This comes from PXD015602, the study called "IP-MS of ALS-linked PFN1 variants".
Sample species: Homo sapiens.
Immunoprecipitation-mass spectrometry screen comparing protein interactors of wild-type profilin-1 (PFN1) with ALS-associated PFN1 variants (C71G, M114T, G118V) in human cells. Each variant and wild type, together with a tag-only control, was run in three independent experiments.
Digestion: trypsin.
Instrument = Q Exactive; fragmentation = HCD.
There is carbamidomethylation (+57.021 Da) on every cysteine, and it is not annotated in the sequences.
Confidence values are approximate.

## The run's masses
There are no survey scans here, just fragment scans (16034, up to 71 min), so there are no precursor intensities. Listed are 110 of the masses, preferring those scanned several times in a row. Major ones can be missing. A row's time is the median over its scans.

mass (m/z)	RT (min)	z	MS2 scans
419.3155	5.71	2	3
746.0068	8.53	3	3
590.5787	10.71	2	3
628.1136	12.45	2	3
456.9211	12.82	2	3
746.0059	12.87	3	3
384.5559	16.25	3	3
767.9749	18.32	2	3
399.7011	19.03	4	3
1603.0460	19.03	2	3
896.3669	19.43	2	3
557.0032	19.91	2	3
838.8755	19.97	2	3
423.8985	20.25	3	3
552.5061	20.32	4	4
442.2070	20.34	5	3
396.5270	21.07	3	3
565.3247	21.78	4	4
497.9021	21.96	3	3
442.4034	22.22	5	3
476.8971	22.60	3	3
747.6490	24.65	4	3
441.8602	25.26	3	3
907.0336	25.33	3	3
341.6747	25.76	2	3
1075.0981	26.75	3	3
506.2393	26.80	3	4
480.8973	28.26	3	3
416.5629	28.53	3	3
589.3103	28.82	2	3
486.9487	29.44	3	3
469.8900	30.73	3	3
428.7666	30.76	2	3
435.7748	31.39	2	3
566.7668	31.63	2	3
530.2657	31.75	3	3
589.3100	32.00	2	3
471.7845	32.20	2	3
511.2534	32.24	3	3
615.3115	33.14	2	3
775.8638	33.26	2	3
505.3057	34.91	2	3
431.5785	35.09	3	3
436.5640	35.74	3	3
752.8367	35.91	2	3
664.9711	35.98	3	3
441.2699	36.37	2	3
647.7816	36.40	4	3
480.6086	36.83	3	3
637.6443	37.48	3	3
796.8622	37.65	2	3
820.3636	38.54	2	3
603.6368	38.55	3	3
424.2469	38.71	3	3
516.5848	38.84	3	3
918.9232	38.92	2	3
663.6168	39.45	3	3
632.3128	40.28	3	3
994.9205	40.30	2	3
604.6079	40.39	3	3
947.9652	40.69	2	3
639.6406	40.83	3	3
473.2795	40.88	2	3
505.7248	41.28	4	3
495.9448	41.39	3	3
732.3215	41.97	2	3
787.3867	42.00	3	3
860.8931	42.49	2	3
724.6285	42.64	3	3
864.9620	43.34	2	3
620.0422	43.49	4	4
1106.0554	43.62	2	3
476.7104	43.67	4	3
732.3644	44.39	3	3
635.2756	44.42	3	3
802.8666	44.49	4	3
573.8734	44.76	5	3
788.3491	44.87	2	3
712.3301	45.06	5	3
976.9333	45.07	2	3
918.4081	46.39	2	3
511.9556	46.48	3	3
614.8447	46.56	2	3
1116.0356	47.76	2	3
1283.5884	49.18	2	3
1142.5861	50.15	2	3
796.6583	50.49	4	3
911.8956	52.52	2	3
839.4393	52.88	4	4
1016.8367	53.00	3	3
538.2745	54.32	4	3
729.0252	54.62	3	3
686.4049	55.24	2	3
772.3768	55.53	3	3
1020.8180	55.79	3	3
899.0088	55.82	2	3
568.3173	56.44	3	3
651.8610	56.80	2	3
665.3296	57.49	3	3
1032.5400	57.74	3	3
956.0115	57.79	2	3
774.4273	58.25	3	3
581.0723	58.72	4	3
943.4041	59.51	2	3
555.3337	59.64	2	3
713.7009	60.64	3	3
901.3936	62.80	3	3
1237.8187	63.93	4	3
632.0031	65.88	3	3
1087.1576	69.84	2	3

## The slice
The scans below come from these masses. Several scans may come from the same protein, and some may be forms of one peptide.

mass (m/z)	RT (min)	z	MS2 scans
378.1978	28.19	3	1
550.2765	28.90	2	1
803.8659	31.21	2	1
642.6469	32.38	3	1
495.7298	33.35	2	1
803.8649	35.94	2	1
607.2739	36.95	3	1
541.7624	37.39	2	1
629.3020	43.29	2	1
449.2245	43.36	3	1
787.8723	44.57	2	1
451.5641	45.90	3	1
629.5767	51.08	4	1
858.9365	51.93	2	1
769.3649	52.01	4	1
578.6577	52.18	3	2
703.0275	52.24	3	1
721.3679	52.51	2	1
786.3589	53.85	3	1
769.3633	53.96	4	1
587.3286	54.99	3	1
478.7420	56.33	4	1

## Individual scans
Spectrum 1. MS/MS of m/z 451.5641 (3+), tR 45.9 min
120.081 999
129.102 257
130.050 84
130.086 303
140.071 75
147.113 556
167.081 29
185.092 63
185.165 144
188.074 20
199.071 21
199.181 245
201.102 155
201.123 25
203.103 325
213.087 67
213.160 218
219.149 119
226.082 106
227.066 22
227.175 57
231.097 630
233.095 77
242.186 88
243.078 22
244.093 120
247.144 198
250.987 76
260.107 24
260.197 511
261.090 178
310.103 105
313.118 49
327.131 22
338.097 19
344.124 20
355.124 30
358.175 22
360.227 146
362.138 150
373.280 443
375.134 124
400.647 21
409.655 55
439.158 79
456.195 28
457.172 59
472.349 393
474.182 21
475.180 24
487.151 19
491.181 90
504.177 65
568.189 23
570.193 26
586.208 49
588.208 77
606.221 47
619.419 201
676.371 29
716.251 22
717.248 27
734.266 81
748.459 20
Identified fragments: y1 (147.11), y2 (260.20), y3 (373.28), y4 (472.35), y5 (619.42), y6 (748.46), b2 (231.10), b3 (362.14), b4 (491.18), b6 (734.27), y1-H2O (129.10), y1-NH3 (130.09), y2-H2O (242.19), b2-H2O (213.09), b3-H2O (344.12), b6-H2O (716.25), a2 (203.10), int VL-CO (185.17), int LI-CO (199.18), int VL (213.16), int FV-CO (219.15), int EN-H2O (226.08), int LI (227.18), int EM-CO (233.10), int EM-H2O (243.08), int EN (244.09), int FV (247.14), int EM (261.09), int FVL (360.23), int MEN (375.13), int EMEN (504.18), F immonium (120.08)
Potential peptides: {"TEMENEFVLIK": "99%"}
From: Keratin, type II cytoskeletal 8 (KRT8, P05787) (or a close relative)

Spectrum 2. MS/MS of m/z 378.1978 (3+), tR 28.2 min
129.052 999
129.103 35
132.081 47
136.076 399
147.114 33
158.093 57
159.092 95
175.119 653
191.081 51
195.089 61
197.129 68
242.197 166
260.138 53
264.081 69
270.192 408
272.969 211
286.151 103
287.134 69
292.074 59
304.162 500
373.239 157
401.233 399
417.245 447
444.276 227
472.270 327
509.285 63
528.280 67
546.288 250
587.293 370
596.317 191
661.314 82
Identified fragments: y1 (175.12), y2 (304.16), y3 (417.25), y4 (546.29), y5 (661.31), b2 (270.19), b3 (401.23), b4 (472.27), b5 (587.29), y1-NH3 (158.09), y2-H2O (286.15), y2-NH3 (287.13), y4-H2O (528.28), a2 (242.20), a3 (373.24), a4 (444.28)
Potential peptides: {"RLMADELER": "99%"}
From: Protein diaphanous homolog 1 (DIAPH1, O60610)

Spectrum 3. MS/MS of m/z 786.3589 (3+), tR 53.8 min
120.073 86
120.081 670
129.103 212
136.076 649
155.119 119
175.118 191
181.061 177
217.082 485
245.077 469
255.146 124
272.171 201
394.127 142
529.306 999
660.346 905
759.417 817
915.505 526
Identified fragments: y1 (175.12), y2 (272.17), y5 (529.31), y6 (660.35), y7 (759.42), y9 (915.51), b2 (245.08), y2-NH3 (255.15), a2 (217.08), F immonium (120.08), Y immonium (136.08)
Potential peptides: {"DEYDDLAESEQFGVVMGTVPR": "90%"}
From: Protein diaphanous homolog 1 (DIAPH1, O60610)

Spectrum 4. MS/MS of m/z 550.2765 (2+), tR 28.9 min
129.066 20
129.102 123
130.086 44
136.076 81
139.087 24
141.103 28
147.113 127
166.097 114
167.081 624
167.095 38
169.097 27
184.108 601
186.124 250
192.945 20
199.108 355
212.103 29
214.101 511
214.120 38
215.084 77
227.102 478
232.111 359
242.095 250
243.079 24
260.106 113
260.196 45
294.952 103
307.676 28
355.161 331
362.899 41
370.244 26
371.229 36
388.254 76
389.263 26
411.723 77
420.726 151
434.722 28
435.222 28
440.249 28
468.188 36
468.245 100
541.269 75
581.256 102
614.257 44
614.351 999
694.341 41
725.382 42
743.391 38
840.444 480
Identified fragments: y1 (147.11), y2 (260.20), y3 (388.25), y5 (614.35), y5^2+ (307.68), y6 (743.39), y7 (840.44), y7^2+ (420.73), b2 (260.11), y1-H2O (129.10), y1-NH3 (130.09), y3-H2O (370.24), y3-NH3 (371.23), y6-H2O (725.38), y7-H2O^2+ (411.72), b2-H2O (242.10), b2-NH3 (243.08), b4-H2O (468.19), a2 (232.11), p-H2O^2+ (541.27), int PE-CO (199.11), int PE (227.10), int PEQ (355.16), int PEQL (468.25), int PEPEQ (581.26), int PEPEQL (694.34)
Potential peptides: {"QMPEPEQLK": "99%"}
From: Protein diaphanous homolog 1 (DIAPH1, O60610)

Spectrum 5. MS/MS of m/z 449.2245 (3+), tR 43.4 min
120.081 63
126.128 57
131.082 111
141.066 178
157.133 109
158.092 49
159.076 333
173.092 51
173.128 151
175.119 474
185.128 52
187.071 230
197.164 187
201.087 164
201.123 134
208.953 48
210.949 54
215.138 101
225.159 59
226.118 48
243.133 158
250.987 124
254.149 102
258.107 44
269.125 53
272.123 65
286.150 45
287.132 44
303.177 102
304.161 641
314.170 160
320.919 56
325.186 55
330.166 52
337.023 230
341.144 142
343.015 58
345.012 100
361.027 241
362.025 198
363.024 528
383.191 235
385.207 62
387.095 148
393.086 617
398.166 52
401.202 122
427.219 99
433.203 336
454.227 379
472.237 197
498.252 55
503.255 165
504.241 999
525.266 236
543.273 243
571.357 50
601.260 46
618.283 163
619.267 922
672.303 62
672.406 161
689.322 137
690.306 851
Identified fragments: y1 (175.12), y2 (304.16), y3 (433.20), y4 (504.24), y5 (619.27), y6 (690.31), b2 (159.08), b4 (401.20), b5 (472.24), b6 (543.27), y1-NH3 (158.09), y2-H2O (286.15), y2-NH3 (287.13), y5-H2O (601.26), b2-H2O (141.07), b3-H2O (254.15), b4-H2O (383.19), b5-H2O (454.23), b6-H2O (525.27), a2 (131.08), int AI-CO (157.13), int EA-CO (173.09), int SL-CO (173.13), int AI (185.13), int AD (187.07), int EA (201.09), int SL (201.12), int LE-CO (215.14), int LE (243.13), int ADA (258.11), int EAA (272.12), int LEA (314.17), int SLE (330.17), int LEAA (385.21)
Potential peptides: {"ASLEAAIADAEQ(deam)R": "98%"}
From: Keratin, type II cytoskeletal 8 (KRT8, P05787) (or a close relative)

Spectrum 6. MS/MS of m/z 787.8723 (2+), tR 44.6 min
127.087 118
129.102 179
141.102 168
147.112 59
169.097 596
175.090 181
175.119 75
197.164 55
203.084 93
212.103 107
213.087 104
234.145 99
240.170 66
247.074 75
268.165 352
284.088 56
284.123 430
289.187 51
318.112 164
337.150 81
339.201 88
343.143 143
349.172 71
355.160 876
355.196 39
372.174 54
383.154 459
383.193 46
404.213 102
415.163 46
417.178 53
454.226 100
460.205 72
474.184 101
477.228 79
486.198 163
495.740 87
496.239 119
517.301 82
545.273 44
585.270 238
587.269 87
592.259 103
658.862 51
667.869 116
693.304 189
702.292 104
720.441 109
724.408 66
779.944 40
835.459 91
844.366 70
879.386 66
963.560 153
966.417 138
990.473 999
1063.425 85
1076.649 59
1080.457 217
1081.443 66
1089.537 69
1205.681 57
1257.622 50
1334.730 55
Identified fragments: y1 (147.11), y3 (289.19), y4 (404.21), y5 (517.30), y9 (990.47), y9^2+ (495.74), y10 (1089.54), y10^2+ (545.27), y12 (1257.62), b2 (203.08), b3 (318.11), b4 (415.16), b5 (486.20), b6 (585.27), y1-H2O (129.10), a2 (175.09), int PAV (268.17), int DPA (284.12), int PNM (343.14), int DPAV (383.19), int PNMM (474.18), int PNMMI (587.27), int PNMMID (702.29)
Potential peptides: {"AMDPAVPNMMIDAAK": "99%"}
From: Protein diaphanous homolog 1 (DIAPH1, O60610)
Another precursor seems to contribute: KIEEIKDFLLTAR [z=2] - y1 (175.12), y6 (720.44), y8 (963.56), y9 (1076.65), y10 (1205.68), y11 (1334.73)

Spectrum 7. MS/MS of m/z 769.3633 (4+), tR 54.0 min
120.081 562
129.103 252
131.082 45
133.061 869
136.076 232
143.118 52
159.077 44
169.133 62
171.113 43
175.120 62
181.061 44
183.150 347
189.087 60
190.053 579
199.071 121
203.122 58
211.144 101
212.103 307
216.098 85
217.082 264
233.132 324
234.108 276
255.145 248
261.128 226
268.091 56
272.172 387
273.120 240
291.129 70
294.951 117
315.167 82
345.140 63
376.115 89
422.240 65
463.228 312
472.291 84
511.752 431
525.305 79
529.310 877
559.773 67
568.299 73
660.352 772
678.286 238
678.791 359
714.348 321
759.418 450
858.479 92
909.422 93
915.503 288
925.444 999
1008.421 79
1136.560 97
Compared with scan 3, this peptide measures about 717.37 Da heavier. Shared peaks include that scan's y1, y2, y5, y6, y7 and y9.
Identified fragments: y1 (175.12), y2 (272.17), y4 (472.29), y5 (529.31), y6 (660.35), y7 (759.42), y8 (858.48), y9 (915.50), b2 (261.13), b11^2+ (678.29), y2-NH3 (255.15), a2 (233.13), int SEQ (345.14), F immonium (120.08), Y immonium (136.08), b11^2+ 13C (678.79)
Potential peptides: {"M(ox)LSELKDEYDDLAESEQFGVVMGTVPR": "90%"}
From: Protein diaphanous homolog 1 (DIAPH1, O60610)

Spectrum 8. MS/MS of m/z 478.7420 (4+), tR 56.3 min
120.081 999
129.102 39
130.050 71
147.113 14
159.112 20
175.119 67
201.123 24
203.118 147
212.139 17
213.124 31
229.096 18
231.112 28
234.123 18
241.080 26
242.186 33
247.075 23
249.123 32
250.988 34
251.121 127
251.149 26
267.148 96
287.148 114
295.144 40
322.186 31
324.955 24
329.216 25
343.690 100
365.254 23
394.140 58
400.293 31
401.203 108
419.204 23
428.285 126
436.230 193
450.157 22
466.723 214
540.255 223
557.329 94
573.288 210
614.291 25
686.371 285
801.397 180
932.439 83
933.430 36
Identified fragments: y1 (175.12), y2 (322.19), y3 (436.23), y4 (573.29), y4^2+ (287.15), y6 (801.40), y6^2+ (401.20), y7 (932.44), y7^2+ (466.72), y8^2+ (540.26), b2 (242.19), b3 (329.22), b4 (428.29), b5 (557.33), b6 (686.37), b6^2+ (343.69), y3-NH3 (419.20), a4 (400.29), int LS (201.12), int MD (247.08), int LH (251.15), int FF-CO (267.15), int FF (295.14), int FMD (394.14), F immonium (120.08)
Potential peptides: {"KLSVEEFFMDLHNFR": "99%"}
From: Protein diaphanous homolog 1 (DIAPH1, O60610)

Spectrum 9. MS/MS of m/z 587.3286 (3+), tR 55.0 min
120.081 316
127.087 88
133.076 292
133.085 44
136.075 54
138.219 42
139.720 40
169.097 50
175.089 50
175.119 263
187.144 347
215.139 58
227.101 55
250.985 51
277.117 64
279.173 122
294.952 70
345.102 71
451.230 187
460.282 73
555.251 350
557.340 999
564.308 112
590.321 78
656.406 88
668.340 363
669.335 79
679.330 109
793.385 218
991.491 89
Identified fragments: y1 (175.12), y4 (460.28), y5 (557.34), y5^2+ (279.17), y6 (656.41), b4 (555.25), b5 (668.34), b8 (991.49), a2 (277.12), int PA (169.10), int TL-CO (187.14), int TL (215.14), int PE (227.10), Y immonium (136.08)
Potential peptides: {"(+26)-DYLHLPPEIVPATLR": "80%"}
From: Small ribosomal subunit protein eS10 (RPS10, P46783), if the peptide is right

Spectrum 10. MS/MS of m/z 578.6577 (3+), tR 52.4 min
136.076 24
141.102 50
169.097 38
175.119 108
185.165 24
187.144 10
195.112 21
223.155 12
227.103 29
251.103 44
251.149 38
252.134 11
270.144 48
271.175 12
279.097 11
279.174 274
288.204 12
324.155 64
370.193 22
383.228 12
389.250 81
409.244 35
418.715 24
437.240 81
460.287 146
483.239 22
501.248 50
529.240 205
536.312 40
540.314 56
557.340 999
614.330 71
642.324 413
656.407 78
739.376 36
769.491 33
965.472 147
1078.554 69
Identified fragments: y1 (175.12), y2 (288.20), y3 (389.25), y4 (460.29), y5 (557.34), y5^2+ (279.17), y6 (656.41), y7 (769.49), b2 (279.10), b4 (529.24), b5 (642.32), b6 (739.38), b6^2+ (370.19), b7^2+ (418.72), b8 (965.47), b8^2+ (483.24), b9 (1078.55), y2-NH3 (271.18), y5-NH3 (540.31), a2 (251.10), a4 (501.25), a5 (614.33), int PA-CO (141.10), int PA (169.10), int PP (195.11), int LH-CO (223.16), int PE (227.10), int LH (251.15), int PAT-H2O (252.13), int PAT (270.14), int PPE (324.16), int PATL (383.23), int LPPE (437.24), Y immonium (136.08)
Potential peptides: {"DYLHLPPEIVPATLR": "99%"}
From: Small ribosomal subunit protein eS10 (RPS10, P46783)

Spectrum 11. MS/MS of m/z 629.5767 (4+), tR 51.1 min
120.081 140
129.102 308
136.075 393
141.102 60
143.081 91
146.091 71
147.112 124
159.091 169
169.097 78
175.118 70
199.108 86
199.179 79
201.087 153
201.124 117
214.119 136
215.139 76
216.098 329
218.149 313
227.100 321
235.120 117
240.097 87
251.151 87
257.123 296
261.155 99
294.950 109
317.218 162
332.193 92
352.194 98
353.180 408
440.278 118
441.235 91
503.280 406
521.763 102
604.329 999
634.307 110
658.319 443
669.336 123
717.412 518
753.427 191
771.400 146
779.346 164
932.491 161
Identified fragments: y1 (147.11), y2 (218.15), y3 (317.22), y5 (503.28), y6 (604.33), y7 (717.41), b2 (257.12), b9^2+ (521.76), y1-H2O (129.10), y2-NH3 (201.12), b2-NH3 (240.10), b3-H2O (352.19), b3-NH3 (353.18), b11-NH3^2+ (634.31), b12-H2O^2+ (669.34), int EA (201.09), int LT (215.14), int SQ (216.10)
Potential peptides: {"QQIATEKQDLEAEVSQLTGEVAK": "90%"}
From: Protein diaphanous homolog 1 (DIAPH1, O60610)
Another precursor seems to contribute: HPYFYAPELLYYANK [z=3] - b2 (235.12), y2 (261.16), y3 (332.19), y5 (658.32), y6 (771.40), b6 (779.35)

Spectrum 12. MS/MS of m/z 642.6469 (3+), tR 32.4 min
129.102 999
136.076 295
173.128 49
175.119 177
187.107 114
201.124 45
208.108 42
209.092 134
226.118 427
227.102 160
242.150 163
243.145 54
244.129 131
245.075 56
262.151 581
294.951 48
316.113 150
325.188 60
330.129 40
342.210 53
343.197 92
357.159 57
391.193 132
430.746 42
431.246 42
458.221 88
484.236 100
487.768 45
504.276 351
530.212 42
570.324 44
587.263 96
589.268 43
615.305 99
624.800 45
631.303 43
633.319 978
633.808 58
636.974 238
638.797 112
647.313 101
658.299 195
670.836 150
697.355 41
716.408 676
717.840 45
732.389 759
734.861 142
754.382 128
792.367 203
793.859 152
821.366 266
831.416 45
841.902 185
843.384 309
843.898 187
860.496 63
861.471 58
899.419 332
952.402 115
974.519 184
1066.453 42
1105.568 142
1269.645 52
Identified fragments: y1 (175.12), y2 (262.15), y3 (391.19), y4 (504.28), y5 (633.32), y6 (732.39), y7 (860.50), y7^2+ (430.75), y8 (974.52), y8^2+ (487.77), y9 (1105.57), y12^2+ (734.86), y13^2+ (792.37), y14^2+ (841.90), y15^2+ (899.42), b2 (244.13), b3 (343.20), b4 (458.22), b5 (587.26), b6 (658.30), b7 (821.37), b8 (952.40), b9 (1066.45), b11^2+ (647.31), y5-H2O (615.31), b2-H2O (226.12), b2-NH3 (227.10), b3-H2O (325.19), b10-NH3^2+ (589.27), b11-NH3^2+ (638.80), p-NH3^3+ (636.97), int NK (243.15), int DE (245.08), int DEA (316.11), int DVD (330.13), int NKV (342.21), Y immonium (136.08), y7^2+ 13C (431.25)
Potential peptides: {"KDVDEAYMNKVELESR": "99%"}
From: Keratin, type II cytoskeletal 8 (KRT8, P05787) (or a close relative)

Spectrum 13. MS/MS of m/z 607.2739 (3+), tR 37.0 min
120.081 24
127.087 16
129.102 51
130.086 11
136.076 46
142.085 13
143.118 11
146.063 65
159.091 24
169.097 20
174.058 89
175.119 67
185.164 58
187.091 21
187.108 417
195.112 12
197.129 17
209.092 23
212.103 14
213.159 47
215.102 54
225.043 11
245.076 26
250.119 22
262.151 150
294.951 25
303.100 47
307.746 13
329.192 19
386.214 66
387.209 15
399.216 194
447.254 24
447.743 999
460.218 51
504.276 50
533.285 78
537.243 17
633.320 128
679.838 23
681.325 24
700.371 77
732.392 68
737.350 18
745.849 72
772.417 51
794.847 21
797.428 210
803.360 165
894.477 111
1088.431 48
Relative to scan 12, the neutral mass is about 106.12 Da lighter. Recurring here: that scan's y1, y2, y4, y5 and y6.
Identified fragments: y1 (175.12), y2 (262.15), y4 (504.28), y5 (633.32), y6 (732.39), y12^2+ (745.85), y13^2+ (803.36), b2 (215.10), b9 (1088.43), y13-NH3^2+ (794.85), a2 (187.11), Y immonium (136.08)
Potential peptides: {"DVDEAYMNKVELESR plus a sodium ion in place of a proton (+21.982 Da), site not determined": "90%"}
From: Keratin, type II cytoskeletal 8 (KRT8, P05787) (or a close relative)

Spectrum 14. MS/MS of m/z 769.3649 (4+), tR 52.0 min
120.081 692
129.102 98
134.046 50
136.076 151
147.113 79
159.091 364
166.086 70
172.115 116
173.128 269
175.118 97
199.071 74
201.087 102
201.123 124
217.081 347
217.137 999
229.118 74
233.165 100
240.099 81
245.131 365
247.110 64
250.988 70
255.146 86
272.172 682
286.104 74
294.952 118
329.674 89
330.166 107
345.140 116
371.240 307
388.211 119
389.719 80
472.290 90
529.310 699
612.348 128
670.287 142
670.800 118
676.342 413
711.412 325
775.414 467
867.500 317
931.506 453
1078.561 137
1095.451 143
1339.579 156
Same precursor as scan 7, but 2 min earlier. A modification may sit on another residue here, which would move the fragments between the two sites. Recurring here: that scan's y1, y2, y4 and y5.
Identified fragments: y1 (175.12), y2 (272.17), y3 (371.24), y4 (472.29), y5 (529.31), y6 (676.34), y7 (775.41), y7^2+ (388.21), y9 (931.51), y10 (1078.56), b2 (245.13), b11 (1339.58), b11^2+ (670.29), y2-NH3 (255.15), y6-CH4SO (612.35), y6-H2O^2+ (329.67), y6-NH3^2+ (330.17), y7-CH4SO (711.41), y9-CH4SO (867.50), a2 (217.14), int LS-CO (173.13), int SE-H2O (199.07), int AE (201.09), int LS (201.12), int SE (217.08), int DL (229.12), int VM(ox) (247.11), int SEQ (345.14), F immonium (120.08), Y immonium (136.08)
Potential peptides: {"MLSELKDEYDDLAESEQFGVVM(ox)GTVPR": "90%"}
From: Protein diaphanous homolog 1 (DIAPH1, O60610)

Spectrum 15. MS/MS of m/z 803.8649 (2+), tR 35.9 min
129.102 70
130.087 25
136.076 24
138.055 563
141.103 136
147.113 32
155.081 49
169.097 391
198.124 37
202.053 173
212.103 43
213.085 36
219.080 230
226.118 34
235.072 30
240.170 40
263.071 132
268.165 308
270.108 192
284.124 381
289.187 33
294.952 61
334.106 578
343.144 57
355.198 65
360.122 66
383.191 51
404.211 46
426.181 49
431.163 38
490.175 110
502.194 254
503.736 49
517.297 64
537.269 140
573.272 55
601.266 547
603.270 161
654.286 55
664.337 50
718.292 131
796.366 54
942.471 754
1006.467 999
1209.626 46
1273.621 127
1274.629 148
Against scan 6, this peptide measures about 31.99 Da heavier. Recurring here: scan 6's y1, y3, y4 and y5.
Identified fragments: y1 (147.11), y3 (289.19), y4 (404.21), y5 (517.30), y6 (664.34), y9 (1006.47), y9^2+ (503.74), y12 (1273.62), b2 (219.08), b3 (334.11), b4 (431.16), b5 (502.19), b6 (601.27), y1-H2O (129.10), y1-NH3 (130.09), y9-CH4SO (942.47), y12-CH4SO (1209.63), b2-CH4SO (155.08), b3-CH4SO (270.11), b6-CH4SO (537.27), a6 (573.27), int PAV (268.17), int DPA (284.12), int PNM (343.14), int M(ox)DP (360.12), int DPAV (383.19), int PNMM(ox) (490.18), int PNMM(ox)ID (718.29), y12 13C (1274.63)
Potential peptides: {"AM(ox)DPAVPNMM(ox)IDAAK": "90%", "AM(ox)DPAVPNM(ox)MIDAAK": "5%"}
The fragments leave the site open.
From: Protein diaphanous homolog 1 (DIAPH1, O60610)

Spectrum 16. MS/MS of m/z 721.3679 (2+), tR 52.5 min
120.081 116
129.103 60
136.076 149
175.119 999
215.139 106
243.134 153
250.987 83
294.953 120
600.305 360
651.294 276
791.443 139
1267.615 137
Identified fragments: y1 (175.12), y6 (791.44), y10^2+ (600.31), b2 (243.13), b6 (651.29), b11 (1267.62), a2 (215.14), F immonium (120.08)
Potential peptides: {"LEGLTDEINFLR and a sodium ion in place of a proton (+21.982 Da), position not fixed by the fragments": "40%"}
From: Keratin, type II cytoskeletal 8 (KRT8, P05787) (or a close relative), if the peptide is right

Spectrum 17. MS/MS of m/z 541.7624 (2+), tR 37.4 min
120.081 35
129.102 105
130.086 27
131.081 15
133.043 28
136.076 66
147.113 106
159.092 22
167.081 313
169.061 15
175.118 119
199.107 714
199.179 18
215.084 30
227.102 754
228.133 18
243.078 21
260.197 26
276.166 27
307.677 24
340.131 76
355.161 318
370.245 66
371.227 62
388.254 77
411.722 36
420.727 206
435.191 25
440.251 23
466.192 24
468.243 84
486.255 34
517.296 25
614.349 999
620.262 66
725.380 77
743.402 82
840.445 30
Against scan 4, the neutral mass is about 17.03 Da lighter. The peaks in common include scan 4's y1, y2, y3, y5, y5^2+, y6, y7 and y7^2+. Moved by the same mass: scan 4's b2 to 243.08.
Identified fragments: y1 (147.11), y2 (260.20), y3 (388.25), y4 (517.30), y5 (614.35), y5^2+ (307.68), y6 (743.40), y7 (840.45), y7^2+ (420.73), b2 (243.08), b3 (340.13), y1-H2O (129.10), y1-NH3 (130.09), y3-H2O (370.25), y3-NH3 (371.23), y6-H2O (725.38), y7-H2O^2+ (411.72), a2 (215.08), int PE-CO (199.11), int PE (227.10), int PEQ (355.16), int PEQL (468.24)
Potential peptides: {"(pyro)-QMPEPEQLK": "99%"}
From: Protein diaphanous homolog 1 (DIAPH1, O60610)

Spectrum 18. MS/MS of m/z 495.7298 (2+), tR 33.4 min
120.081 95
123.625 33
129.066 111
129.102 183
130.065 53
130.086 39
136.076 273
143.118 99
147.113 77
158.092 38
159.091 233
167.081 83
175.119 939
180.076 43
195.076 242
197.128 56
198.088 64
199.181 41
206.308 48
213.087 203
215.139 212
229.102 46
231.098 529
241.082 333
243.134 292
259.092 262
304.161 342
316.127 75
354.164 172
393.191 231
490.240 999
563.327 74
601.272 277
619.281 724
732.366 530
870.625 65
Identified fragments: y1 (175.12), y2 (304.16), y3 (490.24), y4 (619.28), b2 (243.13), y1-NH3 (158.09), y4-H2O (601.27), b3-H2O (354.16), a2 (215.14), int EE-CO (231.10), int EE-H2O (241.08), int EE (259.09), int EW (316.13), W immonium (159.09)
Potential peptides: {"EIEEWER": "99%"}
From: Uncharacterized bromodomain-containing protein 10 (BRD10, Q5HYC2)

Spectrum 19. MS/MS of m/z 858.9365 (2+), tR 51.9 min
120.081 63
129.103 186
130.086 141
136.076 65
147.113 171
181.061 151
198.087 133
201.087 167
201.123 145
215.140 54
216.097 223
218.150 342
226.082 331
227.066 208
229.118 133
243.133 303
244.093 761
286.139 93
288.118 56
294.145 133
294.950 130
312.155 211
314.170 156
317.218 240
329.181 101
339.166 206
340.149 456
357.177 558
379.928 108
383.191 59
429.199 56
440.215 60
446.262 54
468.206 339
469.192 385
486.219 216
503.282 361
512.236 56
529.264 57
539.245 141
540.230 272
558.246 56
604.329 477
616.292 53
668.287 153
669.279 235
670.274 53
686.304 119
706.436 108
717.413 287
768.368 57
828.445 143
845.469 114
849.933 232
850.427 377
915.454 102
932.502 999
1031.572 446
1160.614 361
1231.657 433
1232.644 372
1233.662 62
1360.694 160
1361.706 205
Against scan 11, this peptide measures about 798.42 Da lighter. Shared peaks include that scan's y1, y2, y3, y5, y6 and y7.
Identified fragments: y1 (147.11), y2 (218.15), y3 (317.22), y4 (446.26), y5 (503.28), y6 (604.33), y7 (717.41), y8 (845.47), y9 (932.50), y10 (1031.57), y11 (1160.61), y12 (1231.66), y13 (1360.69), b2 (244.09), b3 (357.18), b4 (486.22), b6 (686.30), y1-H2O (129.10), y1-NH3 (130.09), y2-NH3 (201.12), y8-NH3 (828.45), b2-H2O (226.08), b2-NH3 (227.07), b3-H2O (339.17), b3-NH3 (340.15), b4-H2O (468.21), b4-NH3 (469.19), b5-H2O (539.25), b5-NH3 (540.23), b6-H2O (668.29), a2 (216.10), a3 (329.18), p-H2O^2+ (849.93), p-NH3^2+ (850.43), int EA (201.09), int LT (215.14), int DL (229.12), int LE (243.13), int GEV (286.14), int TGE (288.12), int LEA (314.17), int DLEA (429.20), y13 13C (1361.71)
Potential peptides: {"QDLEAEVSQLTGEVAK": "99%"}
From: Protein diaphanous homolog 1 (DIAPH1, O60610)

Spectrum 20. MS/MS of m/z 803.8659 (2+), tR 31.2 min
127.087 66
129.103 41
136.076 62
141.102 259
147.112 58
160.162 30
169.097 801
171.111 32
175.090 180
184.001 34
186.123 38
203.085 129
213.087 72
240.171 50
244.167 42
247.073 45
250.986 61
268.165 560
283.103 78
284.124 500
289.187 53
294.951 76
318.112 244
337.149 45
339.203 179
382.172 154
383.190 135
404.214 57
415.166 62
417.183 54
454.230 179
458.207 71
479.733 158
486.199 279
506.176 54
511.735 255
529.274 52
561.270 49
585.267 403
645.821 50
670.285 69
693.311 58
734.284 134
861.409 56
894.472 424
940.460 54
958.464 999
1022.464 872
The same precursor as scan 15, but 5 min earlier. A modification may sit on another residue here, which would move the fragments between the two sites. The peaks in common include scan 15's y1, y3 and y4.
Identified fragments: y1 (147.11), y3 (289.19), y4 (404.21), y9 (1022.46), y9^2+ (511.74), y10^2+ (561.27), b2 (203.09), b3 (318.11), b4 (415.17), b5 (486.20), b6 (585.27), y1-H2O (129.10), y8-CH4SO (861.41), y9-CH4SO (958.46), y9-CH4SO^2+ (479.73), y10-CH4SO^2+ (529.27), a2 (175.09), a5 (458.21), int PAV (268.17), int DPA (284.12), int DPAV (383.19), int PNM(ox)M(ox) (506.18), int PNM(ox)M(ox)ID (734.28)
Potential peptides: {"AMDPAVPNM(ox)M(ox)IDAAK": "99%"}
From: Protein diaphanous homolog 1 (DIAPH1, O60610)

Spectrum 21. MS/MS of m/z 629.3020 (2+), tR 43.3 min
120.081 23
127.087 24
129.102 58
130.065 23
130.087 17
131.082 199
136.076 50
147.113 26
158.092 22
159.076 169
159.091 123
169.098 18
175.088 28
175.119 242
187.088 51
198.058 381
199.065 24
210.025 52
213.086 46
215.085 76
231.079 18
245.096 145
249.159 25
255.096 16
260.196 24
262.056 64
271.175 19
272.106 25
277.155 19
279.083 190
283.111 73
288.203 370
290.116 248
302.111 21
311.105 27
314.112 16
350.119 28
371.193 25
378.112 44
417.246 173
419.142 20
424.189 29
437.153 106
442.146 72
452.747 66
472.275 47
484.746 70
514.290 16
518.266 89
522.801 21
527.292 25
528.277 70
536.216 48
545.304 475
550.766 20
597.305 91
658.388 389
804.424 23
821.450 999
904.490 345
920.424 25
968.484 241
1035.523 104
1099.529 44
Identified fragments: y1 (175.12), y2 (288.20), y3 (417.25), y4 (545.30), y5 (658.39), y6 (821.45), y7 (968.48), y7^2+ (484.75), y8 (1099.53), b2 (159.08), b3 (290.12), b4 (437.15), y1-NH3 (158.09), y2-NH3 (271.18), y4-H2O (527.29), y4-NH3 (528.28), y6-NH3 (804.42), y7-CH4SO (904.49), y7-CH4SO^2+ (452.75), y8-CH4SO (1035.52), b3-H2O (272.11), b4-H2O (419.14), b5-CH4SO (536.22), a2 (131.08), p-CH4SO^2+ (597.31), int YI-CO (249.16), int YI (277.16), int MM(ox) (279.08), int M(ox)Y-CO (283.11), int M(ox)Y (311.11), int AMM(ox) (350.12), int IQE (371.19), int M(ox)YI (424.19), int MM(ox)Y (442.15), Y immonium (136.08)
Potential peptides: {"SAMM(ox)YIQELR": "99%"}
From: Protein diaphanous homolog 1 (DIAPH1, O60610)

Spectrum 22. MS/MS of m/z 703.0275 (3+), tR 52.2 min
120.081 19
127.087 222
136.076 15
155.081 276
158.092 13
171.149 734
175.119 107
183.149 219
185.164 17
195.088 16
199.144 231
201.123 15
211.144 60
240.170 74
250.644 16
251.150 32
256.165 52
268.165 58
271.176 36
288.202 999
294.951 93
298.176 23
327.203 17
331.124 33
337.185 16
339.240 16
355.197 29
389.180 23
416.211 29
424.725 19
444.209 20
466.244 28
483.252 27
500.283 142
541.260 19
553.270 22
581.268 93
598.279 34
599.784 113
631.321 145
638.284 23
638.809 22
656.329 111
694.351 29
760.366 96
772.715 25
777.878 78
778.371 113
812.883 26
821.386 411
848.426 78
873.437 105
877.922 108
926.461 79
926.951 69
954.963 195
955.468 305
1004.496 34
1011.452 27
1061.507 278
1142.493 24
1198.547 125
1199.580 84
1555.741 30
Identified fragments: y1 (175.12), y2 (288.20), y4 (500.28), y4^2+ (250.64), y5 (631.32), y6 (760.37), y7 (873.44), y8 (1004.50), y9 (1061.51), y10^2+ (599.78), y11^2+ (656.33), y14^2+ (777.88), y15^2+ (821.39), y16^2+ (877.92), y17^2+ (926.46), y18^2+ (954.96), b2 (199.14), b3 (256.17), y1-NH3 (158.09), y2-NH3 (271.18), y4-NH3 (483.25), y15-NH3^2+ (812.88), a2 (171.15), int GP-CO (127.09), int GP (155.08), int PI-CO (183.15), int HG (195.09), int IS (201.12), int PI (211.14), int LH (251.15), int GPI (268.17), int PIS (298.18), int SGAD (331.12), int GPIS (355.20), int PISGAD (541.26), y18^2+ 13C (955.47)
Potential peptides: {"VVGPISGADLHGMLEMPDLR": "99%"}
From: Desmoglein-1 (DSG1, Q02413)

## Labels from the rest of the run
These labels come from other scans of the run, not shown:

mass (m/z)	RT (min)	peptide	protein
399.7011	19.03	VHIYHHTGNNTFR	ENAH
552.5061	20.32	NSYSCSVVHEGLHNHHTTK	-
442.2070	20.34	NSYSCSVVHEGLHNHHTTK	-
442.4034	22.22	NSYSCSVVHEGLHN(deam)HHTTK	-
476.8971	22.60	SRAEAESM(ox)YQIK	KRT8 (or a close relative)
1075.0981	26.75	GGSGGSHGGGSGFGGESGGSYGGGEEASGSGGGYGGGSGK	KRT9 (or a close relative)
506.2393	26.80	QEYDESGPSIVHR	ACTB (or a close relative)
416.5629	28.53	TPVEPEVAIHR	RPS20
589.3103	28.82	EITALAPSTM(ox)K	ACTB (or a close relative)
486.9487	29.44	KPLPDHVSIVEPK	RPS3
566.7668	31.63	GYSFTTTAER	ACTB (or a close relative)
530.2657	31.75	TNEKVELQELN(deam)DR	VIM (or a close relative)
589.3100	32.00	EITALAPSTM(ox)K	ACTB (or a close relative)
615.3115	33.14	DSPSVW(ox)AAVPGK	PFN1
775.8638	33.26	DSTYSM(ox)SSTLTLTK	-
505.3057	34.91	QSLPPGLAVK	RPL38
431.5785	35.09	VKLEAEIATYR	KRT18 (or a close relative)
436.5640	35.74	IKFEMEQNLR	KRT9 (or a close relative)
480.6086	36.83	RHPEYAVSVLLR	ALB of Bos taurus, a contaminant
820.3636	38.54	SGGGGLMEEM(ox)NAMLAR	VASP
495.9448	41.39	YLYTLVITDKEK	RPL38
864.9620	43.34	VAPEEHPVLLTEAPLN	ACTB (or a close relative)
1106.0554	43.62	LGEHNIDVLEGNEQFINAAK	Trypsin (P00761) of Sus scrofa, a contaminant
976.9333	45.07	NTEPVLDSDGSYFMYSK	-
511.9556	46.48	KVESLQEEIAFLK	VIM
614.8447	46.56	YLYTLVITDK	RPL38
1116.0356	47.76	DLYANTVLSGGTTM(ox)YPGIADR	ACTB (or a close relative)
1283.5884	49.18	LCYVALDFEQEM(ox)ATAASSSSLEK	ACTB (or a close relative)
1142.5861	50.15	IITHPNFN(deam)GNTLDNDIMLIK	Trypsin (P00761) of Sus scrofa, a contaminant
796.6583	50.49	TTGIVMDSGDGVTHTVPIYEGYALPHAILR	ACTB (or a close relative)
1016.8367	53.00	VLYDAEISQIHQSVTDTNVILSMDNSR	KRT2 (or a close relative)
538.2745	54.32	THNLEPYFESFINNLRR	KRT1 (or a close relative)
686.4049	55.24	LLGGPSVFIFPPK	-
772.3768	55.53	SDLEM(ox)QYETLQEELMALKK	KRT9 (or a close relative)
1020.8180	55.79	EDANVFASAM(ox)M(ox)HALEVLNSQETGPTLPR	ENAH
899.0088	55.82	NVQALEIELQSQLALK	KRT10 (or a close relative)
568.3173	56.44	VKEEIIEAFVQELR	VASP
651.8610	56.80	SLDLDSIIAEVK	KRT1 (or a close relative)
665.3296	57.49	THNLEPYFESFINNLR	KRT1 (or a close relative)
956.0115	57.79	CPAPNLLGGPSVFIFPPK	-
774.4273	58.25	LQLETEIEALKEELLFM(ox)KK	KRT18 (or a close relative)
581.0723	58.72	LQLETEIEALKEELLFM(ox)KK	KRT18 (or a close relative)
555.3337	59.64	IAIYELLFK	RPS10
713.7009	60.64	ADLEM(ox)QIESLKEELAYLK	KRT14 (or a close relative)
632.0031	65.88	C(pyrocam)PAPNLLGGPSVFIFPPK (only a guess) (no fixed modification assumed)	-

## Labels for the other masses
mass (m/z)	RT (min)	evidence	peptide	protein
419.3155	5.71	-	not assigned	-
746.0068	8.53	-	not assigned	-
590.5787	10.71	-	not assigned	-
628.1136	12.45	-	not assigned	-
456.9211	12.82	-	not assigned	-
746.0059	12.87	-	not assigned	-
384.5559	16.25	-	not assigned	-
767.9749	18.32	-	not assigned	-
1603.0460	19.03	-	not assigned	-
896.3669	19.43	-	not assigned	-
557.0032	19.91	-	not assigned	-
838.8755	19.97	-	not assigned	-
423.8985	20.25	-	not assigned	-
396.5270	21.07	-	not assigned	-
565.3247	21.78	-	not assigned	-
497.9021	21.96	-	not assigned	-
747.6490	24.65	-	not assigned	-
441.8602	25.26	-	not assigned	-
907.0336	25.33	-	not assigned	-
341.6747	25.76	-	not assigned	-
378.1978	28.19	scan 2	RLMADELER	DIAPH1
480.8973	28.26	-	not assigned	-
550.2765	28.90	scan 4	QMPEPEQLK	DIAPH1
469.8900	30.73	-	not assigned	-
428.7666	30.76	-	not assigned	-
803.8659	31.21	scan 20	AMDPAVPNM(ox)M(ox)IDAAK	DIAPH1
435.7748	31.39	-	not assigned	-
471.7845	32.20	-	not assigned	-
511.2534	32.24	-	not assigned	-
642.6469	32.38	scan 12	KDVDEAYMNKVELESR	KRT8 (or a close relative)
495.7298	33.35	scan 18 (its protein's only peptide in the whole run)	EIEEWER	BRD10 (rests on one peptide)
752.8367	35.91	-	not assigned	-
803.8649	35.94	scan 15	AM(ox)DPAVPNMM(ox)IDAAK (site uncertain)	DIAPH1
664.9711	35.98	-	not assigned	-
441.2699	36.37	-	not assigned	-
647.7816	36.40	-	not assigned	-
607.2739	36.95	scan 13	DVDEAYMNKVELESR and a sodium ion in place of a proton (+21.982 Da), position not fixed by the fragments	KRT8 (or a close relative)
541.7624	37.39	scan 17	(pyro)-QMPEPEQLK	DIAPH1
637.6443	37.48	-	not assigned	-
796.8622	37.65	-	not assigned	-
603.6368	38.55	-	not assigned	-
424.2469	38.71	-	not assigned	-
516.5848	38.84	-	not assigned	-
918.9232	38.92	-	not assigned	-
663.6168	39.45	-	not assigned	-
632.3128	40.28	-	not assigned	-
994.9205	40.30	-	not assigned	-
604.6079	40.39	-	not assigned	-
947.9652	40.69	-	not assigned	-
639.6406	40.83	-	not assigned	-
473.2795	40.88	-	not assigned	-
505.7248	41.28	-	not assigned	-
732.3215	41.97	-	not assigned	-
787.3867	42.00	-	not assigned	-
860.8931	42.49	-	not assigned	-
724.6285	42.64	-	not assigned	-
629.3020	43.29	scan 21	SAMM(ox)YIQELR	DIAPH1
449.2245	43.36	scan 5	ASLEAAIADAEQ(deam)R	KRT8 (or a close relative)
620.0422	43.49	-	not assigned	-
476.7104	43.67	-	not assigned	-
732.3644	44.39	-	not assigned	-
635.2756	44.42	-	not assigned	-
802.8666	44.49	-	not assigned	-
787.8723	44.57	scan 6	AMDPAVPNMMIDAAK	DIAPH1
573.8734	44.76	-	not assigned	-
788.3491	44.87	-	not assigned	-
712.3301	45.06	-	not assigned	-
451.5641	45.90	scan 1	TEMENEFVLIK	KRT8 (or a close relative)
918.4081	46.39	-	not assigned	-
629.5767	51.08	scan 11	QQIATEKQDLEAEVSQLTGEVAK	DIAPH1
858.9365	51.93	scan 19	QDLEAEVSQLTGEVAK	DIAPH1
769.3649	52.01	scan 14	MLSELKDEYDDLAESEQFGVVM(ox)GTVPR	DIAPH1
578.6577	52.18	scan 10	DYLHLPPEIVPATLR	RPS10
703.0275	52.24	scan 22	VVGPISGADLHGMLEMPDLR	DSG1
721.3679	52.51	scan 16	LEGLTDEINFLR and a sodium ion in place of a proton (+21.982 Da), position not fixed by the fragments (only a guess)	KRT8 (or a close relative), if the peptide is right
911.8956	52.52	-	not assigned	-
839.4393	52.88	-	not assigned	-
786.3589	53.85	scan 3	DEYDDLAESEQFGVVMGTVPR	DIAPH1
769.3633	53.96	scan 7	M(ox)LSELKDEYDDLAESEQFGVVMGTVPR	DIAPH1
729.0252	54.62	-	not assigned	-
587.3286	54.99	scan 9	(+26)-DYLHLPPEIVPATLR (uncertain)	RPS10, if the peptide is right
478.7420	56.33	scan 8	KLSVEEFFMDLHNFR	DIAPH1
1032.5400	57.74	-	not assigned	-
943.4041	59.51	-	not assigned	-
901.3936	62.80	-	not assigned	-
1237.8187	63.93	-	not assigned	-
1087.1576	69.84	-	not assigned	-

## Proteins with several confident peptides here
- Scans 1, 5, 12 and 13: 4 peptides of Keratin, type II cytoskeletal 8 (KRT8, P05787). These scans cover residues 187-213 and 329-341 of its 483 residues. Scan 16 may belong here too.
- Scans 2, 3, 4, 6, 7, 8, 11, 14, 15, 17, 19, 20 and 21: 9 peptides of Protein diaphanous homolog 1 (DIAPH1, O60610). These scans cover residues 43-51, 144-153, 247-261, 528-550, 897-932 and 1128-1142 of its 1272 residues.